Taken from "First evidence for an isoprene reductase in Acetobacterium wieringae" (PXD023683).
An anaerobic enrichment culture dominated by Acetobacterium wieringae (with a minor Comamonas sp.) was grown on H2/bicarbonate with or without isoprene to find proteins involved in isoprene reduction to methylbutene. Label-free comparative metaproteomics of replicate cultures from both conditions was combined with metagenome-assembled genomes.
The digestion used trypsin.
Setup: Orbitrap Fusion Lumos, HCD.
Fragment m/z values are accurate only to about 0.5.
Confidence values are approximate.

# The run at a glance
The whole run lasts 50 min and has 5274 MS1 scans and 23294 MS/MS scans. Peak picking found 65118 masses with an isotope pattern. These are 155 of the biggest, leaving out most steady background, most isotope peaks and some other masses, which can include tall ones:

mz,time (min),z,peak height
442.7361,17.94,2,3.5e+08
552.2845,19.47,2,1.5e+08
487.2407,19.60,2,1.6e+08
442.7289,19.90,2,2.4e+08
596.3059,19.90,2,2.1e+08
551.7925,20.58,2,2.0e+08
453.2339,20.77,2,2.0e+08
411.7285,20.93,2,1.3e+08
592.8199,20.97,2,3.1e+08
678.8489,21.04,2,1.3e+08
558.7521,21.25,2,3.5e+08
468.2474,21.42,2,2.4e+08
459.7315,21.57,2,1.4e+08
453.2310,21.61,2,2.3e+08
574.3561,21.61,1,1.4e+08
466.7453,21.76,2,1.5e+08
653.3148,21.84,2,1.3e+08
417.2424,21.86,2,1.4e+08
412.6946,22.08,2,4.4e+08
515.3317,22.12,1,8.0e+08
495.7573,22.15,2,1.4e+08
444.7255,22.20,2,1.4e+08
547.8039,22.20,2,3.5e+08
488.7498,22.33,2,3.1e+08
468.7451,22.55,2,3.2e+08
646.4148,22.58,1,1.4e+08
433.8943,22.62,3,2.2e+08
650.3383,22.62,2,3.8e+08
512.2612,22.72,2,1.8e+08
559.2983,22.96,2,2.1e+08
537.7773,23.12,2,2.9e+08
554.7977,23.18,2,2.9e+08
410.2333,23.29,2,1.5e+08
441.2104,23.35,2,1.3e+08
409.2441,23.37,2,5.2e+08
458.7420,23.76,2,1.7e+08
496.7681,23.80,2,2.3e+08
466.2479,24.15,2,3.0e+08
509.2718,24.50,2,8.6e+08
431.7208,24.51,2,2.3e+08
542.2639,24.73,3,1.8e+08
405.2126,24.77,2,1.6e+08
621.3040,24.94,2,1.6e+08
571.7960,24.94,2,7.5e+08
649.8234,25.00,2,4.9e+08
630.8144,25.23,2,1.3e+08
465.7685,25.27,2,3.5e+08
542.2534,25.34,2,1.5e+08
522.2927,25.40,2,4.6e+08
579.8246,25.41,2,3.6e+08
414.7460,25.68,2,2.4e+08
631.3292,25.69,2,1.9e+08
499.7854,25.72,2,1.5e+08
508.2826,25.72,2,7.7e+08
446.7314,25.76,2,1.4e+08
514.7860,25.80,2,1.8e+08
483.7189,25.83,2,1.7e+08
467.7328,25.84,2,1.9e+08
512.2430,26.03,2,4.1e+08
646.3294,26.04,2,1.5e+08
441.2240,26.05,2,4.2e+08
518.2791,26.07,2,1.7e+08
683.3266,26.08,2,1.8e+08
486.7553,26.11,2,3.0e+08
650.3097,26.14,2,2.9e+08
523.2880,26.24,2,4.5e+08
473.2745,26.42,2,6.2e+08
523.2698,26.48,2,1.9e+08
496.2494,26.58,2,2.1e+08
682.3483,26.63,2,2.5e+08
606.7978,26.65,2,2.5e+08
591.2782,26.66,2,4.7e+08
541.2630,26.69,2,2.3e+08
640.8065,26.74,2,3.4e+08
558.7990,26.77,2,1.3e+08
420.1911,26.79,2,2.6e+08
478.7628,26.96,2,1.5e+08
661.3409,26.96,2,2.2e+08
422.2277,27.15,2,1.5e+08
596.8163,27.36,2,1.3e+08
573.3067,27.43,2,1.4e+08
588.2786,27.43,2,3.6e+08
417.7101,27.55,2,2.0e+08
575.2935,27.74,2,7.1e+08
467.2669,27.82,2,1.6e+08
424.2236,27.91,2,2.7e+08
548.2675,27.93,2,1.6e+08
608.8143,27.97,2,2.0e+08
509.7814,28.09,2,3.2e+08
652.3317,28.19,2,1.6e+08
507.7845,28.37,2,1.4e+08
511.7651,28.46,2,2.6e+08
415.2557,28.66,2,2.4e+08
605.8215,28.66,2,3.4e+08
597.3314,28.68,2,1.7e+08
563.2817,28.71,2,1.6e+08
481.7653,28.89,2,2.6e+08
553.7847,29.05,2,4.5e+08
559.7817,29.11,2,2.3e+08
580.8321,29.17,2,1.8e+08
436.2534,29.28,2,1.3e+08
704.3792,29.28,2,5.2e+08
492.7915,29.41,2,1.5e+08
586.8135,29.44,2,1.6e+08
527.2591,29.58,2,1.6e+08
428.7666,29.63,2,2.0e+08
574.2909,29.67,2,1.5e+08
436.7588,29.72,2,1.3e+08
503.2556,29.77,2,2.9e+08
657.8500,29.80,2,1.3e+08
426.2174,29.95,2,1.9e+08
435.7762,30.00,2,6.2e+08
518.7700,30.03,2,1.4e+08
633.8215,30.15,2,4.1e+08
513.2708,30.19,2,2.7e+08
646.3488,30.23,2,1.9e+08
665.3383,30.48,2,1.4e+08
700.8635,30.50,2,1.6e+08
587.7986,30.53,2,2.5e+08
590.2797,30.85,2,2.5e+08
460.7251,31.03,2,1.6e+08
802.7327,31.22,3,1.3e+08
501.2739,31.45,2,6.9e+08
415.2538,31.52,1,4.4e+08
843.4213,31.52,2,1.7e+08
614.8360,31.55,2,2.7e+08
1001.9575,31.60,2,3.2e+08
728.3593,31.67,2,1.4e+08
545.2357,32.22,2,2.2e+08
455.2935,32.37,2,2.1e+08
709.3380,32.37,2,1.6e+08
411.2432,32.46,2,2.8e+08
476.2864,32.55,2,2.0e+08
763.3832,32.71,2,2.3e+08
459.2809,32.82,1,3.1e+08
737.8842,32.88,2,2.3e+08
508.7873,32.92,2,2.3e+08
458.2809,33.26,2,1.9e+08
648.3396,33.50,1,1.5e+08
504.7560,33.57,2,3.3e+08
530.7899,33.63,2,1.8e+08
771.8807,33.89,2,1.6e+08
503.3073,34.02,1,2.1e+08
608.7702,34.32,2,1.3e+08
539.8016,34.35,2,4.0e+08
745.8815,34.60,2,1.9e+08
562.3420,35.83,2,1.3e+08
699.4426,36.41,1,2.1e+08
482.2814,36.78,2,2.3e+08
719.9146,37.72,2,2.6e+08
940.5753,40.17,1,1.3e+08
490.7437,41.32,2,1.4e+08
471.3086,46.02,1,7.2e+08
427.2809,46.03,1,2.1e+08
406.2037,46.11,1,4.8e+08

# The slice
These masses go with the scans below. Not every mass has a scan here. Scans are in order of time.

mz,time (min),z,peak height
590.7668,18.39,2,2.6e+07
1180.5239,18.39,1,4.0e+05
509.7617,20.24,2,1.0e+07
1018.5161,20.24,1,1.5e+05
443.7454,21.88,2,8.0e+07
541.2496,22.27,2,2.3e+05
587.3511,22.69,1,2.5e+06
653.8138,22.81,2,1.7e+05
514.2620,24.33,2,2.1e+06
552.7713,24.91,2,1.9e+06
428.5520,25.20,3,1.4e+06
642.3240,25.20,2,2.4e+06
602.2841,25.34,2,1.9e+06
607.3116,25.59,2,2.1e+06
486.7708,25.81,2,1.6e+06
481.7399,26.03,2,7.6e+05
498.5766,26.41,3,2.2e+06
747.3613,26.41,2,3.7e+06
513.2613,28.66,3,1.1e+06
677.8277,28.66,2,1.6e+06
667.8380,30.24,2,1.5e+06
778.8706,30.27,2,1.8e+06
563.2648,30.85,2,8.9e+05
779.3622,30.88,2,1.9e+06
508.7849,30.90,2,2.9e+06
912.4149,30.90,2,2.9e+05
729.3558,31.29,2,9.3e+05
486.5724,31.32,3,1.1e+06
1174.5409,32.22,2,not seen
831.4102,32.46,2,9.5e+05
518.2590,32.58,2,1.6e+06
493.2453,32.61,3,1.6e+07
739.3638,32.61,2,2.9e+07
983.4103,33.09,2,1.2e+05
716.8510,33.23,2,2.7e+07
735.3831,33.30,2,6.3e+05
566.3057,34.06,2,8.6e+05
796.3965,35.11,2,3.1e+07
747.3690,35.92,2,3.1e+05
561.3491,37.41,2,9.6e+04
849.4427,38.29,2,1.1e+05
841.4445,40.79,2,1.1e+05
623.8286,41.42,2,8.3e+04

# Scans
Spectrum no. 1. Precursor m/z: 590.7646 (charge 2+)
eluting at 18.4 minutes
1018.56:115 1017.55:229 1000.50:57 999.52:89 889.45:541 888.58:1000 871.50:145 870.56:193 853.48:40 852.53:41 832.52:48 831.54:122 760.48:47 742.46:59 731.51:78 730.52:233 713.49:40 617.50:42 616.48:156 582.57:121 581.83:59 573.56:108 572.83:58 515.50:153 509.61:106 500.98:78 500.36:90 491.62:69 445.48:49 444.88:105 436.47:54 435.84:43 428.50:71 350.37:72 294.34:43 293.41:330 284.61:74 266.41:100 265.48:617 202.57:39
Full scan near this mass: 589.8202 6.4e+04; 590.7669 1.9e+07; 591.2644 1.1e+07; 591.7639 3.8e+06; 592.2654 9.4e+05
Ion assignments: a2 (265.48) | y2 (284.61) | b2 (293.41) | b3 (350.37) | y4 (428.50) | y9^2 (444.88) | y10^2 (509.61) | y5 (515.50) | y6 (616.48) | y6+i (617.50) | y7-17 (713.49) | y7 (730.52) | y7+i (731.51) | y8 (831.54) | y8+i (832.52) | y9-18 (870.56) | y9 (888.58) | y9+i (889.45) | y10-18 (999.52) | y10-18+i (1000.50) | y10 or b10-17 (1017.55)
Match: YEGTNTSGSHK
Probability: 99%

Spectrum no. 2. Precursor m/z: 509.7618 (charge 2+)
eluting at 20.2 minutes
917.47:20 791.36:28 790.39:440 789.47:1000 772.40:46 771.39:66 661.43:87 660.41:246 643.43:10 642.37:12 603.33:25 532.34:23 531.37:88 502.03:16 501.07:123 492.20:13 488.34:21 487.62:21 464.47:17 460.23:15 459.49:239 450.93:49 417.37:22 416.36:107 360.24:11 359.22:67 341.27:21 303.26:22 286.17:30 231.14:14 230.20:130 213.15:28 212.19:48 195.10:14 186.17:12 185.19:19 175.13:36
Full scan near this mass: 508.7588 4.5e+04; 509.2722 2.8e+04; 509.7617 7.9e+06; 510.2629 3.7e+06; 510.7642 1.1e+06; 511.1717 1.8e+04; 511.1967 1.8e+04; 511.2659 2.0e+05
Ion assignments: y1 (175.13) | b2-18 (212.19) | b2 (230.20) | y2-17 (286.17) | y2 (303.26) | b3-18 (341.27) | b3 (359.22) | b3+i (360.24) | y3 (416.36) | y3+i (417.37) | y7^2 (459.49) | b4 (488.34) | precursor-18^2 (501.07) | y4 (531.37) | y4+i (532.34) | b5 (603.33) | y5-18 (642.37) | y5 (660.41) | y5+i (661.43) | y6-18 (771.39) | y6 (789.47) | y6+i (790.39) | y7 (917.47)
Match: TKEEDIQR
Probability: 99%

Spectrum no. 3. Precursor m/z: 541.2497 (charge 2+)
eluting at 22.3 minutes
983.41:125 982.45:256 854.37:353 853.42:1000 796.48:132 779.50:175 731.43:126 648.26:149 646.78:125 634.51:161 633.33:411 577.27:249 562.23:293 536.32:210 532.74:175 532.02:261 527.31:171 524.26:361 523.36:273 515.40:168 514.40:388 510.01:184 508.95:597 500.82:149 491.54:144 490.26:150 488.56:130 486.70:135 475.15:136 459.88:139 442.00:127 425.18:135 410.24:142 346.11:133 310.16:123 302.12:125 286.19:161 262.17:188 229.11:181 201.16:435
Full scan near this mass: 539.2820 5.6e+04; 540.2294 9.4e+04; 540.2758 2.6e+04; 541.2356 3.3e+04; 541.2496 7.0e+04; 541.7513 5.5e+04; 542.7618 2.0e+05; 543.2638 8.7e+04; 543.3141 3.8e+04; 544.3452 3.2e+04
Ion assignments: a2 (201.16) | b2 (229.11) | b3 (286.19) | y3 (346.11) | y4 (475.15) | y5 (562.23) | y6 (633.33) | y6+i (634.51) | y7 (796.48) | y8 (853.42) | y8+i (854.37) | y9 (982.45) | y9+i (983.41)
Match: VEGYASEGNR
Probability: 99%

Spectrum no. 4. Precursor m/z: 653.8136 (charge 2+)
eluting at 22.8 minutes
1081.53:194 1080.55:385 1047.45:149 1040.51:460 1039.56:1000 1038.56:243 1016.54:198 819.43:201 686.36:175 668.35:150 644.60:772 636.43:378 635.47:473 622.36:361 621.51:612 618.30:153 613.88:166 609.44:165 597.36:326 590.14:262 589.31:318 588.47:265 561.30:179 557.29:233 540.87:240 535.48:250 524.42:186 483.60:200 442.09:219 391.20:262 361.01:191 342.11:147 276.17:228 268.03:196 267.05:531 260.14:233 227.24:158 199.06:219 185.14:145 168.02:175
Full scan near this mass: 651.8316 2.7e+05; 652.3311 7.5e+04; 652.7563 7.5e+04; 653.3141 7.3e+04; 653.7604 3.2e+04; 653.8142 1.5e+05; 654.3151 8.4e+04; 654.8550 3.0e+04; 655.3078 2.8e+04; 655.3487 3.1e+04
Ion assignments: a2 (199.06) | b2 (227.24) | b3 (342.11) | y3-18 (391.20) | y8^2 (483.60) | y4 (524.42) | y9^2 (540.87) | b5 (557.29) | y10-18^2 (588.47) | y10^2 (597.36) | y5 (621.51) | precursor-18^2 (644.60) | b6-18 (668.35) | b6 (686.36) | y9 (1080.55) | y9+i (1081.53)
Match: ILDSKEPDM[Oxidation]DK
Probability: 99%

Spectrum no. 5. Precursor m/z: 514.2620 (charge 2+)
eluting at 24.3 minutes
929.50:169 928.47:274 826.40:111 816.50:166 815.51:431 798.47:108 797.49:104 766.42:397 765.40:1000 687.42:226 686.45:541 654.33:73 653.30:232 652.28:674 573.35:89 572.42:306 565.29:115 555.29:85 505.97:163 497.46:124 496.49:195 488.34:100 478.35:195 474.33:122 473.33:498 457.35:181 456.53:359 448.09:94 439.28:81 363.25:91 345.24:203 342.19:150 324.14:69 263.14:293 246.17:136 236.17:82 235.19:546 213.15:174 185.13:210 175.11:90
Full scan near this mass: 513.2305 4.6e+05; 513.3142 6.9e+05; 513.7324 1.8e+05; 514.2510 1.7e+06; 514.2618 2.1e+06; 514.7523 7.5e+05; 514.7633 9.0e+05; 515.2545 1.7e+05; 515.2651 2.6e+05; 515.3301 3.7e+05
Ion assignments: y1 (175.11) | a2 (185.13) | b2 (213.15) | y2 (246.17) | b3-18 (324.14) | b3 (342.19) | y3 (345.24) | b4-17 (439.28) | y4 (473.33) | y4+i (474.33) | b5 (555.29) | y5 (572.42) | y5+i (573.35) | y6 (686.45) | y6+i (687.42) | b7-17 (765.40) | b7-17+i (766.42) | y7-18 (797.49) | y7-17 (798.47) | y7 (815.51) | y7+i (816.50)
Match: DPENVQVAR
Probability: 99%

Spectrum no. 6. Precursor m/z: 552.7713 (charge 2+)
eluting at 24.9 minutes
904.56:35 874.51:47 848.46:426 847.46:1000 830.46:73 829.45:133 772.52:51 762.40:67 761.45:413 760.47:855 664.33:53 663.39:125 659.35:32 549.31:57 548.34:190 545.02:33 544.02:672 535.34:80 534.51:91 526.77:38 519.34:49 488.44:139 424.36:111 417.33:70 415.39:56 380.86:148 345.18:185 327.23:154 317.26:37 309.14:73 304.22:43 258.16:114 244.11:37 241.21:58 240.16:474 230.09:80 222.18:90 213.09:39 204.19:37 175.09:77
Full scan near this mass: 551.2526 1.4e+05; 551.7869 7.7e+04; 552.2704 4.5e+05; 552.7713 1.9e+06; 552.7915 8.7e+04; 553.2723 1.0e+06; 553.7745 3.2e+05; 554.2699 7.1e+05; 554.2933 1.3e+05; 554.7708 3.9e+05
Ion assignments: y1 (175.09) | a2 (230.09) | b2-18 (240.16) | b2 (258.16) | y2 (304.22) | a3 (317.26) | b3-18 (327.23) | b3 (345.18) | y6^2 (380.86) | y3 (417.33) | y7^2 or b4-18 (424.36) | y8^2 (488.44) | precursor-18^2 (544.02) | y4 (548.34) | y4+i (549.31) | y5 (663.39) | y5+i (664.33) | y6 (760.47) | y6+i (761.45) | y7-18 (829.45) | y7 (847.46) | y7+i (848.46)
Match: EKSPDMLER
Probability: 99%

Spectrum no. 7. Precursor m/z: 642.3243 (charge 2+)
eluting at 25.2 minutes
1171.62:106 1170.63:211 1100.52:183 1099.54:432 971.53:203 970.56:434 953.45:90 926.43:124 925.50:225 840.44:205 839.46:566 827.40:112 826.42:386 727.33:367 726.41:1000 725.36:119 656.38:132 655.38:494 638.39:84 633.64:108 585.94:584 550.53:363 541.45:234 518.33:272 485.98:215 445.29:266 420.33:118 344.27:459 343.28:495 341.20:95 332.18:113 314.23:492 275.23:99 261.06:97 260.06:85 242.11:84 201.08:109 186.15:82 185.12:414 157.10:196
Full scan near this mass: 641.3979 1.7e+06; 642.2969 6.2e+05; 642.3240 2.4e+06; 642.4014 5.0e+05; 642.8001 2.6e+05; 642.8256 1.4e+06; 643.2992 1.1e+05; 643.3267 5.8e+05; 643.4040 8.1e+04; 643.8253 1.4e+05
Ion assignments: a2 (157.10) | b2 (185.12) | y3 (275.23) | b3 (314.23) | y8^2 (420.33) | b4 (445.29) | y9^2 (485.98) | y5 (518.33) | y10^2 (550.53) | y11^2 (585.94) | precursor-18^2 (633.64) | y6-17 (638.39) | y6 (655.38) | y6+i (656.38) | y7 (726.41) | y7+i (727.33) | y8 (839.46) | y8+i (840.44) | y9-17 (953.45) | y9 (970.56) | y9+i (971.53) | y10 (1099.54) | y10+i (1100.52) | y11 (1170.63) | y11+i (1171.62)
Match: IAEMIAHNEGAK
Probability: 99%

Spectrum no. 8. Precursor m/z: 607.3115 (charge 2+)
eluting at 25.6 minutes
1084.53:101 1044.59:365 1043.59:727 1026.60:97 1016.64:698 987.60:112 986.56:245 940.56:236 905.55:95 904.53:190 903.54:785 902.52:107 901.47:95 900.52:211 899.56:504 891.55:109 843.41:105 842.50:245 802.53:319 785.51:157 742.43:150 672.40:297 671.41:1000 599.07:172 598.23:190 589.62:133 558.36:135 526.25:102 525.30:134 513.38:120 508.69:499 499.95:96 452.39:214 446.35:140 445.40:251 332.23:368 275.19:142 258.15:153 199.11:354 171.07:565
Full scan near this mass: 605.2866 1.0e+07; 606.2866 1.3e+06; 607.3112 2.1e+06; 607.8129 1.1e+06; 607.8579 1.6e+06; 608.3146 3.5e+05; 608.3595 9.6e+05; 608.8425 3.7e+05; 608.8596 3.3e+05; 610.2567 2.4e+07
Ion assignments: b2 (171.07) | y2-17 (258.15) | y2 (275.19) | y3 (332.23) | y4 (445.40) | y11-18^2 (513.38) | b7-18 (525.30) | precursor-18^2 (598.23) | y6 (671.41) | y6+i (672.40) | y7 (785.51) | y8 (842.50) | y8+i (843.41) | y9 (899.56) | y9+i (900.52) | y10 (986.56) | y10+i (987.60) | y11-17 (1026.60) | y11 (1043.59) | y11+i (1044.59)
Match: GLGSGGNPEIGQK
Probability: 99%

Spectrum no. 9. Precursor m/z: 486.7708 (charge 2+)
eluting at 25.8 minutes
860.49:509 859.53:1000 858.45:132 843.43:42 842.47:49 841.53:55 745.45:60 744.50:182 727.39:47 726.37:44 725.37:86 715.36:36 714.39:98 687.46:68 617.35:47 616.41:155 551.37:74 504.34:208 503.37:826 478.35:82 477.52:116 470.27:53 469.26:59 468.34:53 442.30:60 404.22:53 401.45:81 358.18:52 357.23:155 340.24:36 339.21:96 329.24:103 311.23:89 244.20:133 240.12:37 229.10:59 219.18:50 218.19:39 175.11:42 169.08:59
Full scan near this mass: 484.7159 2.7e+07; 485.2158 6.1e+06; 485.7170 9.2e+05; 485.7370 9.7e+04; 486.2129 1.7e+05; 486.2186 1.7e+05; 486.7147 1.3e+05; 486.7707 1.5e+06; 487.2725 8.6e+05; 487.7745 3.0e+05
Ion assignments: y2 (218.19) | b2 (229.10) | a4 (329.24) | b4-18 (339.21) | b4 (357.23) | b4+i (358.18) | a5 (442.30) | b5 (470.27) | y5 (503.37) | y5+i (504.34) | y6 (616.41) | y6+i (617.35) | y7 (687.46) | y8 (744.50) | y8+i (745.45) | y9-18 (841.53) | y9 (859.53) | y9+i (860.49)
Match: IN[Deamidated]GAIPSTAK
Probability: 95%

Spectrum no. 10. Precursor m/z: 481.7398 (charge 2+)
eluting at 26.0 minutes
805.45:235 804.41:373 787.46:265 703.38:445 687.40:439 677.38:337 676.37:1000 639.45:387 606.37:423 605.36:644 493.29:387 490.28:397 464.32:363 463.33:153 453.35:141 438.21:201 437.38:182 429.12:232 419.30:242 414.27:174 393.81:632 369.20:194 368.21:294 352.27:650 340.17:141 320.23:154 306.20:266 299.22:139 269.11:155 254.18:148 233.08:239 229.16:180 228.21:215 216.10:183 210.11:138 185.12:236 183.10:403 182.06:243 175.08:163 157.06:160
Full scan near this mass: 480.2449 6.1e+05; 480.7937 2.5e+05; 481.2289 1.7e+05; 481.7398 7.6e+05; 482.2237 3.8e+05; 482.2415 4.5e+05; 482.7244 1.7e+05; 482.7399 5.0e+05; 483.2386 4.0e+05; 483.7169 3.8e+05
Ion assignments: y1-18 (157.06) | y1 (175.08) | b3-18 (269.11) | y2 (306.20) | b4-18 (340.17) | y3 (419.30) | y4 (490.28) | y5 (605.36) | y6 (676.37) | y6+i (677.38) | y7 (804.41) | y7+i (805.45)
Match: ASQADAIMR
Probability: 99%

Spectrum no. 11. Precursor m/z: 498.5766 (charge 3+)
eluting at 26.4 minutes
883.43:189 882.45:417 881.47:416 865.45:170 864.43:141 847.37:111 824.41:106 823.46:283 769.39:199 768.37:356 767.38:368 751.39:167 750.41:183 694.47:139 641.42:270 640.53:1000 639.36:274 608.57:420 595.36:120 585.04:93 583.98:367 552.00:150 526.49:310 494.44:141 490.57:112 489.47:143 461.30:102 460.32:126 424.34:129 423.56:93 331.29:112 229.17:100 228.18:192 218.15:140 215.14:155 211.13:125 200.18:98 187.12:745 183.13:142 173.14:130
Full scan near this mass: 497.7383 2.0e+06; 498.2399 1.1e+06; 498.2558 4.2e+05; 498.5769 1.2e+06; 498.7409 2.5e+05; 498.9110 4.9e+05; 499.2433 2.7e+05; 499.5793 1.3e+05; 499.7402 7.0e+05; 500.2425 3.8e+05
Ion assignments: a2 (187.12) | b2 (215.14) | b6^2 (331.29) | y9^2 (526.49) | y10^2 (583.98) | y11^2 (640.53)
Match: DVLDAM[Oxidation]EKDSNIK
Probability: 90%

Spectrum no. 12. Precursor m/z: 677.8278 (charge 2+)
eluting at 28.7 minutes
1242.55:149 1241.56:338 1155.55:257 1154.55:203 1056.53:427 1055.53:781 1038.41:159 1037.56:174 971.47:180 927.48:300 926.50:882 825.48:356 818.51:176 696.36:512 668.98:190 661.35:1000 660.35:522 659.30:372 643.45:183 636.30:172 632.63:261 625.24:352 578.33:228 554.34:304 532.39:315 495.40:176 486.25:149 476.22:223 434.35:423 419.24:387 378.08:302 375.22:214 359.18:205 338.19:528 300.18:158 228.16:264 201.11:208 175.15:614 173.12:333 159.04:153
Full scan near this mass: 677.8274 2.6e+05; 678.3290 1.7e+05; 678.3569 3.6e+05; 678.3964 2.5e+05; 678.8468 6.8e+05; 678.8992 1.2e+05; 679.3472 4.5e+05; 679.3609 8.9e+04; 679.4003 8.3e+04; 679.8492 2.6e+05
Ion assignments: a2 (173.12) | y1 (175.15) | b2 (201.11) | b3 (300.18) | y2 (338.19) | y4 (554.34) | y5 (625.24) | b6 (659.30) | precursor-18^2 (668.98) | y6 (696.36) | y7 (825.48) | y8 (926.50) | y8+i (927.48) | y9-18 (1037.56) | y9 (1055.53) | y9+i (1056.53) | y10 (1154.55) | y11 (1241.56) | y11+i (1242.55)
Match: ISVETEAASEYR
Probability: 99%

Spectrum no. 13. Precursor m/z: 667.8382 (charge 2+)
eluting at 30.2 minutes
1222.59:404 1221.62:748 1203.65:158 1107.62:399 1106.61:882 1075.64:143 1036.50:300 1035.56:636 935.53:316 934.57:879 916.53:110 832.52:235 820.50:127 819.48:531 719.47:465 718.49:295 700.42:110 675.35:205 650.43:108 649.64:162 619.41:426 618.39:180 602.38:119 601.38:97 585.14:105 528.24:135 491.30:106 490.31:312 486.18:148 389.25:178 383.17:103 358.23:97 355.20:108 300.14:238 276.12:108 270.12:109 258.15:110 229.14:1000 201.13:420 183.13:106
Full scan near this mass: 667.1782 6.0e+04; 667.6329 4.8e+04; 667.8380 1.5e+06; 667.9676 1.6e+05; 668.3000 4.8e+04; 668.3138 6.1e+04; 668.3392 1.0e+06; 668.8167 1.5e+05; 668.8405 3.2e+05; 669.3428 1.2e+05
Ion assignments: a2 (201.13) | b2 (229.14) | y2-18 (258.15) | y2 (276.12) | b3 (300.14) | b4-18 (383.17) | y3 (389.25) | y4 (490.31) | y4+i (491.30) | y5-18 (601.38) | y5-17 or y11-18^2 (602.38) | y5 (619.41) | y6-18 (700.42) | y6 (718.49) | y7 (819.48) | y7+i (820.50) | y8-18 (916.53) | y8 (934.57) | y8+i (935.53) | y9 (1035.56) | y9+i (1036.50) | y10 (1106.61) | y10+i (1107.62) | y11-18 (1203.65) | y11 (1221.62) | y11+i (1222.59)
Match: IDATDTVETIEK
Probability: 99%

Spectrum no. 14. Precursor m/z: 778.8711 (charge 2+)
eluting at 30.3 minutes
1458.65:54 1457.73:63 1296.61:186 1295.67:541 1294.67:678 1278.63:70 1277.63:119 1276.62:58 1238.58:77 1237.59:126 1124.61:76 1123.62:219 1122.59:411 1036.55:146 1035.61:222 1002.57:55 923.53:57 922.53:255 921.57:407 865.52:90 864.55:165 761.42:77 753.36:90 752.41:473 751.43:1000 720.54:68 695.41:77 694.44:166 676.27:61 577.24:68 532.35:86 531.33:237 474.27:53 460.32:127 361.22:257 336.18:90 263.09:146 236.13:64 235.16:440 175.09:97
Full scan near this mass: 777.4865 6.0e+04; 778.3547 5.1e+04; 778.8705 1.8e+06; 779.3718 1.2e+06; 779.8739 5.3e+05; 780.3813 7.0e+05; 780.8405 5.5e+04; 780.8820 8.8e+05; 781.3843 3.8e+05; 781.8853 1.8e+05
Ion assignments: y1 (175.09) | a2 (235.16) | b2 (263.09) | y3 (361.22) | y4 (460.32) | y5 (531.33) | y5+i (532.35) | b7-17 (676.27) | y6 (694.44) | y6+i (695.41) | y14-18^2 (720.54) | y7 (751.43) | y7+i (752.41) | y8 (864.55) | y8+i (865.52) | y9 (921.57) | y9+i (922.53) | y10 (1035.61) | y10+i (1036.55) | y11 (1122.59) | y11+i (1123.62) | y12 (1237.59) | y12+i (1238.58) | y13-18 (1276.62) | y13-17 (1277.63) | y13-17+i (1278.63) | y13 (1294.67) | y13+i (1295.67) | y14 (1457.73) | y14+i (1458.65)
Match: VYGDSNGIGYAVGER
Probability: 99%

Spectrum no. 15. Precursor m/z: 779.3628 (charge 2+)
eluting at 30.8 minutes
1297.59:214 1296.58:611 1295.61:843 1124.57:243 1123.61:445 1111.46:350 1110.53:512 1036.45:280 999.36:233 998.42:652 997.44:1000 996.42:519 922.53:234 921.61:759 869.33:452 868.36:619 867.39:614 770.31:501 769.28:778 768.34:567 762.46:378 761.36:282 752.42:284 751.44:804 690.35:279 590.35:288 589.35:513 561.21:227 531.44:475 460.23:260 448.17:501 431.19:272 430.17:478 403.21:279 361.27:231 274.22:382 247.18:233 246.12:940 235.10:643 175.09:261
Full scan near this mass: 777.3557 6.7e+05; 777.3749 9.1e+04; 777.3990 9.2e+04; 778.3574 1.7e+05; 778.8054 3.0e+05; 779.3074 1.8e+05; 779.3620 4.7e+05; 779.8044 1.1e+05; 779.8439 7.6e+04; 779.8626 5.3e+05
Relative to scan 14, the neutral mass is about 0.98 Da heavier. The peaks in common include that scan's y1, y3, y4, y5, y7 and y9.
Ion assignments: y1 (175.09) | a2 (235.10) | y3 (361.27) | y4 (460.23) | y5 (531.44) | y7 (751.44) | y7+i (752.42) | y9 (921.61) | y9+i (922.53) | y10 (1036.45) | y11 (1123.61) | y11+i (1124.57) | y13 (1295.61) | y13+i (1296.58)
Match: VYGDSN[Deamidated]GIGYAVGER
Probability: 95%

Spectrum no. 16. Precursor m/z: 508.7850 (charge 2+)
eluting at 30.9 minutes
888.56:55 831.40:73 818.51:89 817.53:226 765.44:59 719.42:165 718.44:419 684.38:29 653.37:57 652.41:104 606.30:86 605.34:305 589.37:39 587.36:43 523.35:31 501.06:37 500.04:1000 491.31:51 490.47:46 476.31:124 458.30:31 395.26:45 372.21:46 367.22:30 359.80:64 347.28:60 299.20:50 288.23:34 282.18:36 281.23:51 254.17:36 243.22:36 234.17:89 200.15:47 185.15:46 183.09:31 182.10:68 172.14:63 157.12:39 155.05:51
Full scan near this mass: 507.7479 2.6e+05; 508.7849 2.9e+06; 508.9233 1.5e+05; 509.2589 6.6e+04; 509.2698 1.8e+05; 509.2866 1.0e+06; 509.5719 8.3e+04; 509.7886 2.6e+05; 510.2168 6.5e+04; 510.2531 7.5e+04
Ion assignments: a2 (172.14) | b2-18 (182.10) | b2 (200.15) | y2 (234.17) | b3-18 (281.23) | b3 (299.20) | y3 (347.28) | y6^2 (359.80) | b4-17 (395.26) | y4-18 (458.30) | y4 (476.31) | precursor-18^2 (500.04) | b5-18 (523.35) | y5-18 (587.36) | y5 (605.34) | y5+i (606.30) | b6-18 (652.41) | y6 (718.44) | y6+i (719.42) | b7-18 (765.44) | y7 (817.53) | y7+i (818.51) | y8 (888.56)
Match: QAVLEELSK
Probability: 99%

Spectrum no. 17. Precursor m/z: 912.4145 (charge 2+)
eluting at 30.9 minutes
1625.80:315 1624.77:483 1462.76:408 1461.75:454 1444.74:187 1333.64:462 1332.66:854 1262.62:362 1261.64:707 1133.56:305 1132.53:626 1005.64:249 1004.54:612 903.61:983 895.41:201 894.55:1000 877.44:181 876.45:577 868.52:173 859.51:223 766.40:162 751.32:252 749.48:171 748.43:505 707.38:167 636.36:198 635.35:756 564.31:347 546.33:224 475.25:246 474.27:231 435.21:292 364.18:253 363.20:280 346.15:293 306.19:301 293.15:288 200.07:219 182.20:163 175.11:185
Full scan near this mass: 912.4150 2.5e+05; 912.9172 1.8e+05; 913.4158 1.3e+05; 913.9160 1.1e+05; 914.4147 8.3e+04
Ion assignments: y1 (175.11) | b2-18 (182.20) | b2 (200.07) | y2 (306.19) | b3-17 (346.15) | b3 (363.20) | y3 (435.21) | b4-18 (474.27) | b4-17 (475.25) | b5-17 or y4-18 (546.33) | y4 (564.31) | y5 (635.35) | y5+i (636.36) | y6 (748.43) | y6+i (749.48) | y7-17 (859.51) | y7 (876.45) | y7+i (877.44) | precursor-18^2 (903.61) | y8 (1004.54) | y8+i (1005.64) | y9 (1132.53) | y9+i (1133.56) | y10 (1261.64) | y10+i (1262.62) | y11 (1332.66) | y11+i (1333.64) | y12-17 (1444.74) | y12 (1461.75) | y12+i (1462.76) | y13 (1624.77) | y13+i (1625.80)
Match: QAYEAEQQQIAEEMR
Probability: 99%

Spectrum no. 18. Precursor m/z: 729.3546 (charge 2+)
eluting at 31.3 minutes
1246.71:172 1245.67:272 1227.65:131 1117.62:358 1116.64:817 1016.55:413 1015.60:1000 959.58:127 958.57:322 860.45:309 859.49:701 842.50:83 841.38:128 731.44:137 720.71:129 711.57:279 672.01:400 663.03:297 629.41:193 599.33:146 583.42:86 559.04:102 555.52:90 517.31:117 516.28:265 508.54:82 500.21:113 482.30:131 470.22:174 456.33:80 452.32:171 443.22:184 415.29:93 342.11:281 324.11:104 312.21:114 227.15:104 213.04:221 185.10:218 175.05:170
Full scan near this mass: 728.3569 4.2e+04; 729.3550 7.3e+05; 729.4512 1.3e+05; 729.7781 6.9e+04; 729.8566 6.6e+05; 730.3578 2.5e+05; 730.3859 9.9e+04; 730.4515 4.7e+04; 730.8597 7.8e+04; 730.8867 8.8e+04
Ion assignments: y1 (175.05) | a2 (185.10) | b2 (213.04) | y2 (312.21) | b3-18 (324.11) | b3 (342.11) | a4 (415.29) | b4 (443.22) | b5-18 (482.30) | b5 (500.21) | y9^2 (508.54) | y4 (516.28) | y4+i (517.31) | y10^2 (559.04) | b6 (599.33) | y5 (629.41) | y12-18^2 (663.03) | y12^2 (672.01) | precursor-18^2 (720.71) | y7-18 (841.38) | y7 (859.49) | y7+i (860.45) | y8 (958.57) | y8+i (959.58) | y9 (1015.60) | y9+i (1016.55) | y10 (1116.64) | y10+i (1117.62) | y11-18 (1227.65) | y11 (1245.67) | y11+i (1246.71)
Match: DPETGVETLGFHR
Probability: 99%

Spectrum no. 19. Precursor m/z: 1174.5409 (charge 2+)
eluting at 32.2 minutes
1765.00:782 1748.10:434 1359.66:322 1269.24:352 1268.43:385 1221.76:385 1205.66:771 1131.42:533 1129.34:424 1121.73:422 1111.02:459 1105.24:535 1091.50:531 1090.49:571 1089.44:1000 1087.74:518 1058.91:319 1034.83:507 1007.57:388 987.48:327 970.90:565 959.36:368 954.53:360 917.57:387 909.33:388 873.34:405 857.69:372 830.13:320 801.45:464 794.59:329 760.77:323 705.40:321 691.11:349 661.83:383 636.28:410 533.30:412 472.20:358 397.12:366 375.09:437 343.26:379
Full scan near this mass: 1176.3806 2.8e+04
Ion assignments: y5 (533.30) | y7 (794.59) | y11 (1221.76) | y16 (1765.00)
Match: NNANAVNLN[Deamidated]NSPSENNFGLTDK
Probability: 15%
Alternatives: NNANAVNLNN[Deamidated]SPSENNFGLTDK, probability 15%; NNANAVN[Deamidated]LNNSPSENNFGLTDK, probability 15%; none of these, probability 55%

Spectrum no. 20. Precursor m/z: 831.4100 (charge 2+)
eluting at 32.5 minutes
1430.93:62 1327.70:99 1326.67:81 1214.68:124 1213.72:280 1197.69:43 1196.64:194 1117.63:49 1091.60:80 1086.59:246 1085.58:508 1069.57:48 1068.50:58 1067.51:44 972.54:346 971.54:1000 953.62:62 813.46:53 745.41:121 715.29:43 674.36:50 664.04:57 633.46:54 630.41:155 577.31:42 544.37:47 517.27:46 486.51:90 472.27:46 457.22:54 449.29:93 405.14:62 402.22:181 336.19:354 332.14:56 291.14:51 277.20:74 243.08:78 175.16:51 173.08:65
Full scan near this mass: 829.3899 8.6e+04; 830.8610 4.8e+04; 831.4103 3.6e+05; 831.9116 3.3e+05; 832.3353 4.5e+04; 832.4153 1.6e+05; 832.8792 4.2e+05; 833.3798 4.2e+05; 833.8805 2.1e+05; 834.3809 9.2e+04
Ion assignments: b2 (173.08) | y1 (175.16) | b3 (336.19) | y4 (402.22) | b4 (449.29) | y9^2 (486.51) | y5 (517.27) | b5 (577.31) | y6 (630.41) | y12^2 (664.04) | b6-17 (674.36) | y7 (745.41) | y9-18 (953.62) | y9 (971.54) | y9+i (972.54) | y10-18 (1067.51) | y10-17 (1068.50) | y10-17+i (1069.57) | y10 (1085.58) | y10+i (1086.59) | a10 (1117.63) | y11-17 (1196.64) | y11-17+i (1197.69) | y11 (1213.72) | y11+i (1214.68) | y12 (1326.67)
Match: TAYLQNPEDIDGGIR
Probability: 99%

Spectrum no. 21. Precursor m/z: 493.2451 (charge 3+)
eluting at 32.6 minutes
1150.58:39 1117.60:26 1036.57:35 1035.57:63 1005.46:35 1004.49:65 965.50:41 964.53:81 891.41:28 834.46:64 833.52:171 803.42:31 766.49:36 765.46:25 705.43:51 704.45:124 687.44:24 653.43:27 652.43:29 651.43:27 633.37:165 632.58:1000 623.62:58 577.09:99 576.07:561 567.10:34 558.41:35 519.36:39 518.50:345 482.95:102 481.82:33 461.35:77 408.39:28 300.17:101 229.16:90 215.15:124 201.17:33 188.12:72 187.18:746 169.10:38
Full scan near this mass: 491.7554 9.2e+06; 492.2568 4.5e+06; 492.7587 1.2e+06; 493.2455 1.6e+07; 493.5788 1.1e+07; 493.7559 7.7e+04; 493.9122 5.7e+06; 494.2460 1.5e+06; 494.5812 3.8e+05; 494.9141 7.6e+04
Compared with scan 11, the neutral mass is about 15.99 Da lighter. Shared peaks include scan 11's b2. Moved by the same mass, divided by the ion's charge: that scan's y9^2 to 518.50, y10^2 to 576.07, y11^2 to 632.58.
Ion assignments: a2 (187.18) | b2 (215.15) | a3 (300.17) | y7-18^2 (408.39) | y4 (461.35) | y8^2 (482.95) | y9^2 (518.50) | y5-18 (558.41) | y10^2 (576.07) | y11^2 (632.58) | y6-17 (687.44) | y6 (704.45) | y6+i (705.43) | y7 (833.52) | y7+i (834.46) | y8 (964.53) | y8+i (965.50) | y9 (1035.57) | y9+i (1036.57) | y10 (1150.58)
Match: DVLDAMEKDSNIK
Probability: 99%

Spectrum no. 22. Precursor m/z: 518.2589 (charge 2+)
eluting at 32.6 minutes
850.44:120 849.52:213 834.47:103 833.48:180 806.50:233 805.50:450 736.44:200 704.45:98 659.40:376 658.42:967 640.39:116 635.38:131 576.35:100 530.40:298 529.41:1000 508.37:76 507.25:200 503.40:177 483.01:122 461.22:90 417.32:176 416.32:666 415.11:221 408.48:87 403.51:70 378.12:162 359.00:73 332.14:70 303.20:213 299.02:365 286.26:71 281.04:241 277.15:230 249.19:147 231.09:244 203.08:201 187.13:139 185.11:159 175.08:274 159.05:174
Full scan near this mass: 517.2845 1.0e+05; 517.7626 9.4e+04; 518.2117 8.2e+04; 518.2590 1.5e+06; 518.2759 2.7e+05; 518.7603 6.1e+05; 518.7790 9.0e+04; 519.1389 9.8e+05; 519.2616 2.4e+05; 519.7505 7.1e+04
Ion assignments: y1 (175.08) | a2 (203.08) | b2 (231.09) | y2-17 (286.26) | y2 (303.20) | b3 (378.12) | y6^2 (403.51) | y3 (416.32) | y3+i (417.32) | b4 (507.25) | b4+i (508.37) | y4 (529.41) | y4+i (530.40) | y5-18 (640.39) | y5 (658.42) | y5+i (659.40) | y6 (805.50) | y6+i (806.50)
Match: DDFEIIQR
Probability: 99%

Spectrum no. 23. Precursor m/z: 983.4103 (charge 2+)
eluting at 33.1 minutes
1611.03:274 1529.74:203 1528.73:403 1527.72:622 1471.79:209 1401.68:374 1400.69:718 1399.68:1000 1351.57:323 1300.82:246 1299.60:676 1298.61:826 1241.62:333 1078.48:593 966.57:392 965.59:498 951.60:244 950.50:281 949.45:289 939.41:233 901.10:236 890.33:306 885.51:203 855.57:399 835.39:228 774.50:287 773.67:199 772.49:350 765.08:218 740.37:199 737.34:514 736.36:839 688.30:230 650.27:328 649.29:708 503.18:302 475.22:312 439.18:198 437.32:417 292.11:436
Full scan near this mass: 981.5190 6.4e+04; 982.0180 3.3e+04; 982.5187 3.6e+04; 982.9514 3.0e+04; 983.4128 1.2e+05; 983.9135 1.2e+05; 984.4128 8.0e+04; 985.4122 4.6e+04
Ion assignments: b3 (292.11) | y3 (437.32) | b4 (439.18) | y5 (649.29) | y5+i (650.27) | y6 (736.36) | y6+i (737.34) | y7 (835.39) | y8 (949.45) | y9 (1078.48) | y10 (1241.62) | y11 (1298.61) | y11+i (1299.60) | y12 (1399.68) | y12+i (1400.69) | y14 (1527.72) | y14+i (1528.73)
Match: SGFM[Oxidation]GATGYENVSPDMMR
Probability: 99%

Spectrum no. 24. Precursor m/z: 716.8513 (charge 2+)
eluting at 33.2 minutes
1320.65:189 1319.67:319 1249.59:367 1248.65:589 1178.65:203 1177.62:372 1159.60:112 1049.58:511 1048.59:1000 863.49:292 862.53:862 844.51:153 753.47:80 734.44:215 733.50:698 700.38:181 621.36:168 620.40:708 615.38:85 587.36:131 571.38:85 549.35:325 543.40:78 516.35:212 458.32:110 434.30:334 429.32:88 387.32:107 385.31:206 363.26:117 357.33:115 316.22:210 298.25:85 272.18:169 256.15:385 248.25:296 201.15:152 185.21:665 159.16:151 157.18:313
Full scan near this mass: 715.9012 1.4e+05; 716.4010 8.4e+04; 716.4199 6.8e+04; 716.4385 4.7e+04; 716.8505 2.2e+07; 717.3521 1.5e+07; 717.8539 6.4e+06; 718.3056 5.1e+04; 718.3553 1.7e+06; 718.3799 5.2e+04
Ion assignments: a2 (157.18) | Imm-W (159.16) | b2 (185.21) | y2 (248.25) | b3 (256.15) | a4 (357.33) | y3 (363.26) | b4 (385.31) | y4 (434.30) | a5 (543.40) | y5 (549.35) | b5 (571.38) | y6 (620.40) | y6+i (621.36) | b6 (700.38) | y7 (733.50) | y7+i (734.44) | y8-18 (844.51) | y8 (862.53) | y8+i (863.49) | y9 (1048.59) | y9+i (1049.58) | y10-18 (1159.60) | y10 (1177.62) | y10+i (1178.65) | y11 (1248.65) | y11+i (1249.59) | y12 (1319.67) | y12+i (1320.65)
Match: IAAEWEIADADTK
Probability: 99%

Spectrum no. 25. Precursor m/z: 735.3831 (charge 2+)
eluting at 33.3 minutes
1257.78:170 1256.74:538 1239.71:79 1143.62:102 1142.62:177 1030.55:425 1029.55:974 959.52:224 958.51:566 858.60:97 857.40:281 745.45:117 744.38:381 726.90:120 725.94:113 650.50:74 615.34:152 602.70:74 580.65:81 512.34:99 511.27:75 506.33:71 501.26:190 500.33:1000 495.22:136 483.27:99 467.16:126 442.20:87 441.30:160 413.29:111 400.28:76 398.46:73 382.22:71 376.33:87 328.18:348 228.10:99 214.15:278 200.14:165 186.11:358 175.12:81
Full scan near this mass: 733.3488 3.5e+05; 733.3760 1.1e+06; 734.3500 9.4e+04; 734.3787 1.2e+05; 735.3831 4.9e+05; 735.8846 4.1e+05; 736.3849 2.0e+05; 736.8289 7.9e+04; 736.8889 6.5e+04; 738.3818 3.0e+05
Ion assignments: y1 (175.12) | a2 (186.11) | b2 (214.15) | b3 (328.18) | a4 (413.29) | b4 (441.30) | y4-17 (483.27) | b5-17 (495.22) | y4 (500.33) | y4+i (501.26) | y9-18^2 (506.33) | b5 (512.34) | y5 (615.34) | y6 (744.38) | y6+i (745.45) | y7 (857.40) | y8 (958.51) | y8+i (959.52) | y9 (1029.55) | y9+i (1030.55) | y10 (1142.62) | y10+i (1143.62) | y11-17 (1239.71) | y11 (1256.74) | y11+i (1257.78)
Match: NVNIATIEDPVER
Probability: 99%

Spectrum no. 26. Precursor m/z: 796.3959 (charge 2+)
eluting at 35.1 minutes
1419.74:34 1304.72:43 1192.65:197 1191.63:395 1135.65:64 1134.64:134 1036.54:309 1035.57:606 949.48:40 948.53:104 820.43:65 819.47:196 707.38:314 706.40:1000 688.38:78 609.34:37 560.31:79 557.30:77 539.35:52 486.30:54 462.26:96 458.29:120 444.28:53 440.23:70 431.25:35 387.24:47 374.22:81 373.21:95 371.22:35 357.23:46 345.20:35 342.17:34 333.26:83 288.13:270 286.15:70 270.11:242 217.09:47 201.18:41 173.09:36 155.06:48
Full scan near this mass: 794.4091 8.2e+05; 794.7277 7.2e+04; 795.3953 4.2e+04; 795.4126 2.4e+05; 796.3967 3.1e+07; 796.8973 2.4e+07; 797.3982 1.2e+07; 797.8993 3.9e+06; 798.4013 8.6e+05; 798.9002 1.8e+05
Ion assignments: b2-18 (155.06) | b2 (173.09) | b3-18 (270.11) | b3 (288.13) | y3 (333.26) | a4 (373.21) | b5-18 (440.23) | y4-18 (444.28) | b5 (458.29) | y4 (462.26) | b6-18 (539.35) | b6 (557.30) | y5 (609.34) | y6-18 (688.38) | y6 (706.40) | y6+i (707.38) | y7 (819.47) | y7+i (820.43) | y8 (948.53) | y8+i (949.48) | y9 (1035.57) | y9+i (1036.54) | y10 (1134.64) | y10+i (1135.65) | y11 (1191.63) | y11+i (1192.65) | y12 (1304.72) | y13 (1419.74)
Match: ATDLGVSEIPFEGEK
Probability: 99%

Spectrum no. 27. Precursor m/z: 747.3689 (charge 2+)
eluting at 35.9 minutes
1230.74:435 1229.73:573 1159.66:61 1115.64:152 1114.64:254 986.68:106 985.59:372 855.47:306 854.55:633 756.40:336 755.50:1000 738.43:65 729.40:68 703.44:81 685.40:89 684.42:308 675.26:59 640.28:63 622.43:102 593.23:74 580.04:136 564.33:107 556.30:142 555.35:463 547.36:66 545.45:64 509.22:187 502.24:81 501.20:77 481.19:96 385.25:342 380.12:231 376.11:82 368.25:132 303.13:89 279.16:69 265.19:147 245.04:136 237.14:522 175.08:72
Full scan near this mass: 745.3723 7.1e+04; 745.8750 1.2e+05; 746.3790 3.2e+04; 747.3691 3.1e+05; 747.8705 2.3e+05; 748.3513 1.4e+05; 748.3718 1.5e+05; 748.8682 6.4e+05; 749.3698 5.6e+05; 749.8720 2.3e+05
Ion assignments: y1 (175.08) | a2 (237.14) | b2 (265.19) | y3-17 (368.25) | b3 (380.12) | y3 (385.25) | a4 (481.19) | b4 (509.22) | y5 (555.35) | y5+i (556.30) | b5 (640.28) | y6 (684.42) | y6+i (685.40) | y7 (755.50) | y7+i (756.40) | y8 (854.55) | y8+i (855.47) | y9 (985.59) | y9+i (986.68) | y10 (1114.64) | y10+i (1115.64) | y11 (1229.73) | y11+i (1230.74)
Match: TYDEMVAEGLPLR
Probability: 99%

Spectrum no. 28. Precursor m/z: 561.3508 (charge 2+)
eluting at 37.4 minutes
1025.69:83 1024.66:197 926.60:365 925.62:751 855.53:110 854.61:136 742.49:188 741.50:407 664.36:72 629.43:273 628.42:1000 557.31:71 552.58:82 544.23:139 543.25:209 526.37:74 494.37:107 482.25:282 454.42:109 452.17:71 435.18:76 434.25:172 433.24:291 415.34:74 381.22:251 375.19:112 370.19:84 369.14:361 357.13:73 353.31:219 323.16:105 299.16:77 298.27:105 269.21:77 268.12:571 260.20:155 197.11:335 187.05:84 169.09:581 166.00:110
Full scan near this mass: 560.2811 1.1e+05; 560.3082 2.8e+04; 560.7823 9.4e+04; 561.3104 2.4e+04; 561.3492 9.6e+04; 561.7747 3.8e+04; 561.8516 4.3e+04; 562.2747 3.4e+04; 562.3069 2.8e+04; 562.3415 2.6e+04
Ion assignments: a2 (169.09) | b2 (197.11) | y2 (260.20) | b3 (268.12) | a4 (353.31) | y3-18 (357.13) | y3 (375.19) | b4 (381.22) | y9-18^2 (454.42) | b5 (494.37) | precursor-18^2 (552.58) | y6 (628.42) | y6+i (629.43) | y7 (741.50) | y7+i (742.49) | y8 (854.61) | y9 (925.62) | y9+i (926.60) | y10 (1024.66) | y10+i (1025.69)
Match: PVAILPGVDIK
Probability: 99%

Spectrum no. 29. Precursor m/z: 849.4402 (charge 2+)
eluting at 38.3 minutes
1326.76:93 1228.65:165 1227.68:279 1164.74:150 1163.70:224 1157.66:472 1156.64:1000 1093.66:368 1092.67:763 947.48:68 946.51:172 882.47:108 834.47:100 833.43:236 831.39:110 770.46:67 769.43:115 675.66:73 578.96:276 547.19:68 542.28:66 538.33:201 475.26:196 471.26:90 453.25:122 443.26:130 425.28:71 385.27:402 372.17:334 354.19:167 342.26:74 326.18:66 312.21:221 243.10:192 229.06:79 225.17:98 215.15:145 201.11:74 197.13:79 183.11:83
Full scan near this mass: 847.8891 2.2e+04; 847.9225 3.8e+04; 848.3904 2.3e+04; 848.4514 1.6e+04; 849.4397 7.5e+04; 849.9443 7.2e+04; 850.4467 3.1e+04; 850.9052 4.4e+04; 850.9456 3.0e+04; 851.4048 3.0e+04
Ion assignments: a2 (215.15) | b2-18 (225.17) | b2 (243.10) | b3-18 (354.19) | b3 (372.17) | y3 (385.27) | a4 (443.26) | b4-18 (453.25) | b4 (471.26) | b5 (542.28) | y10^2 (578.96) | y7 (833.43) | y7+i (834.47) | y8 (946.51) | y8+i (947.48) | y10 (1156.64) | y10+i (1157.66) | y11 (1227.68) | y11+i (1228.65) | y12 (1326.76)
Match: ELEVAPIIGM[Oxidation]EDPLR
Probability: 99%

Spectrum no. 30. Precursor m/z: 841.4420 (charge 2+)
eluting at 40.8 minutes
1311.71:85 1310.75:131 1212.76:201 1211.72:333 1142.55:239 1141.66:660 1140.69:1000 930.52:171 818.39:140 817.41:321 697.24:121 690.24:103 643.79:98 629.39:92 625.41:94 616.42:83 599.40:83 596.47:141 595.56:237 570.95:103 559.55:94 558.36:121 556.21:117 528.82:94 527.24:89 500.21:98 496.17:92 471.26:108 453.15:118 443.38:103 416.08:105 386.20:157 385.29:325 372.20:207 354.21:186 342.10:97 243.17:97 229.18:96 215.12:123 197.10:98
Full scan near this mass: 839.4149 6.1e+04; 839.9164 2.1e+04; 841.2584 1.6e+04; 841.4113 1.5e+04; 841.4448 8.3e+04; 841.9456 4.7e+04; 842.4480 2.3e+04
Against scan 29, the neutral mass is about 16.00 Da lighter. Recurring here: that scan's b2, b3, b4 and y3. Shifted by that mass, divided by the ion's charge: that scan's y7 to 817.41, y8 to 930.52, y10 to 1140.69, y10^2 to 570.95, y11 to 1211.72.
Ion assignments: a2 (215.12) | b2 (243.17) | b3-18 (354.21) | b3 (372.20) | y3 (385.29) | a4 (443.38) | b4 (471.26) | y4 (500.21) | y10^2 (570.95) | y5 (629.39) | y7 (817.41) | y7+i (818.39) | y8 (930.52) | y10 (1140.69) | y10+i (1141.66) | y11 (1211.72) | y11+i (1212.76) | y12 (1310.75) | y12+i (1311.71)
Match: ELEVAPIIGMEDPLR
Probability: 99%

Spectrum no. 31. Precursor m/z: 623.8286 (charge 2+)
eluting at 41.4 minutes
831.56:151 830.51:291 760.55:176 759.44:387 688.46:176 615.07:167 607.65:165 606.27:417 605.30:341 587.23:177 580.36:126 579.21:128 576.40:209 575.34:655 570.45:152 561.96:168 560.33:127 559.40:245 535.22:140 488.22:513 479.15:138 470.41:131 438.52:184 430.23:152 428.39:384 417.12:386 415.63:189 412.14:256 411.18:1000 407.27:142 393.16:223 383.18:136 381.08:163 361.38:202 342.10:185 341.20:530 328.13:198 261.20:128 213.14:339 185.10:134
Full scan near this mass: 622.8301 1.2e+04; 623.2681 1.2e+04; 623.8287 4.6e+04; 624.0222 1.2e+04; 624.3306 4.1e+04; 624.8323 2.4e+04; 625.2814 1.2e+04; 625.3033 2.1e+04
Ion assignments: b4 (417.12) | y4 (428.39) | b5 (488.22) | y5 (575.34) | y5+i (576.40) | precursor-18^2 (615.07) | y6 (688.46) | y7 (759.44) | y7+i (760.55) | y8 (830.51) | y8+i (831.56)
Match: [Gln->pyro-Glu]-QSSMAAIFPIAK
Probability: 90%

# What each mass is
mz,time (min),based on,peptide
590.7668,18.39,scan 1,YEGTNTSGSHK
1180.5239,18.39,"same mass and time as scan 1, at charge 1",YEGTNTSGSHK
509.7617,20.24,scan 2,TKEEDIQR
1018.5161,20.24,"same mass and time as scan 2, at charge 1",TKEEDIQR
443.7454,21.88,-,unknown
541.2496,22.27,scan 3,VEGYASEGNR
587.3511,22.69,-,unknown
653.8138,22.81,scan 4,ILDSKEPDM[Oxidation]DK
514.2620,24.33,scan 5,DPENVQVAR
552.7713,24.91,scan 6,EKSPDMLER
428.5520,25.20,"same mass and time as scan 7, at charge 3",IAEMIAHNEGAK
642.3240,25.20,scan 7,IAEMIAHNEGAK
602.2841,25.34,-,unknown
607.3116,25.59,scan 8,GLGSGGNPEIGQK
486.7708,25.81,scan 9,IN[Deamidated]GAIPSTAK
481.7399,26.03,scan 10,ASQADAIMR
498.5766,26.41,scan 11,DVLDAM[Oxidation]EKDSNIK
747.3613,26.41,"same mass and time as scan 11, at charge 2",DVLDAM[Oxidation]EKDSNIK
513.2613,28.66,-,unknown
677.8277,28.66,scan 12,ISVETEAASEYR
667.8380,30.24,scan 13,IDATDTVETIEK
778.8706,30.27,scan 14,VYGDSNGIGYAVGER
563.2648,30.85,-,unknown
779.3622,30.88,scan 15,VYGDSN[Deamidated]GIGYAVGER
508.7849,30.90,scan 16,QAVLEELSK
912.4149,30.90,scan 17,QAYEAEQQQIAEEMR
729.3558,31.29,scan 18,DPETGVETLGFHR
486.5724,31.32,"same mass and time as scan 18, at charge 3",DPETGVETLGFHR
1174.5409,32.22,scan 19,NNANAVNLN[Deamidated]NSPSENNFGLTDK (only a guess)
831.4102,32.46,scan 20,TAYLQNPEDIDGGIR
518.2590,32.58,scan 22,DDFEIIQR
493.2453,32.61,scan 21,DVLDAMEKDSNIK
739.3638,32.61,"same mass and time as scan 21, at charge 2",DVLDAMEKDSNIK
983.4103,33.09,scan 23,SGFM[Oxidation]GATGYENVSPDMMR
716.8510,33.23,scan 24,IAAEWEIADADTK
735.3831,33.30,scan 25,NVNIATIEDPVER
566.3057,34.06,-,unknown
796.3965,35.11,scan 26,ATDLGVSEIPFEGEK
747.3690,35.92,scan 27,TYDEMVAEGLPLR
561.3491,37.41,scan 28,PVAILPGVDIK
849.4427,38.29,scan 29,ELEVAPIIGM[Oxidation]EDPLR
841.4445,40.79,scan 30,ELEVAPIIGMEDPLR
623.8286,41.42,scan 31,[Gln->pyro-Glu]-QSSMAAIFPIAK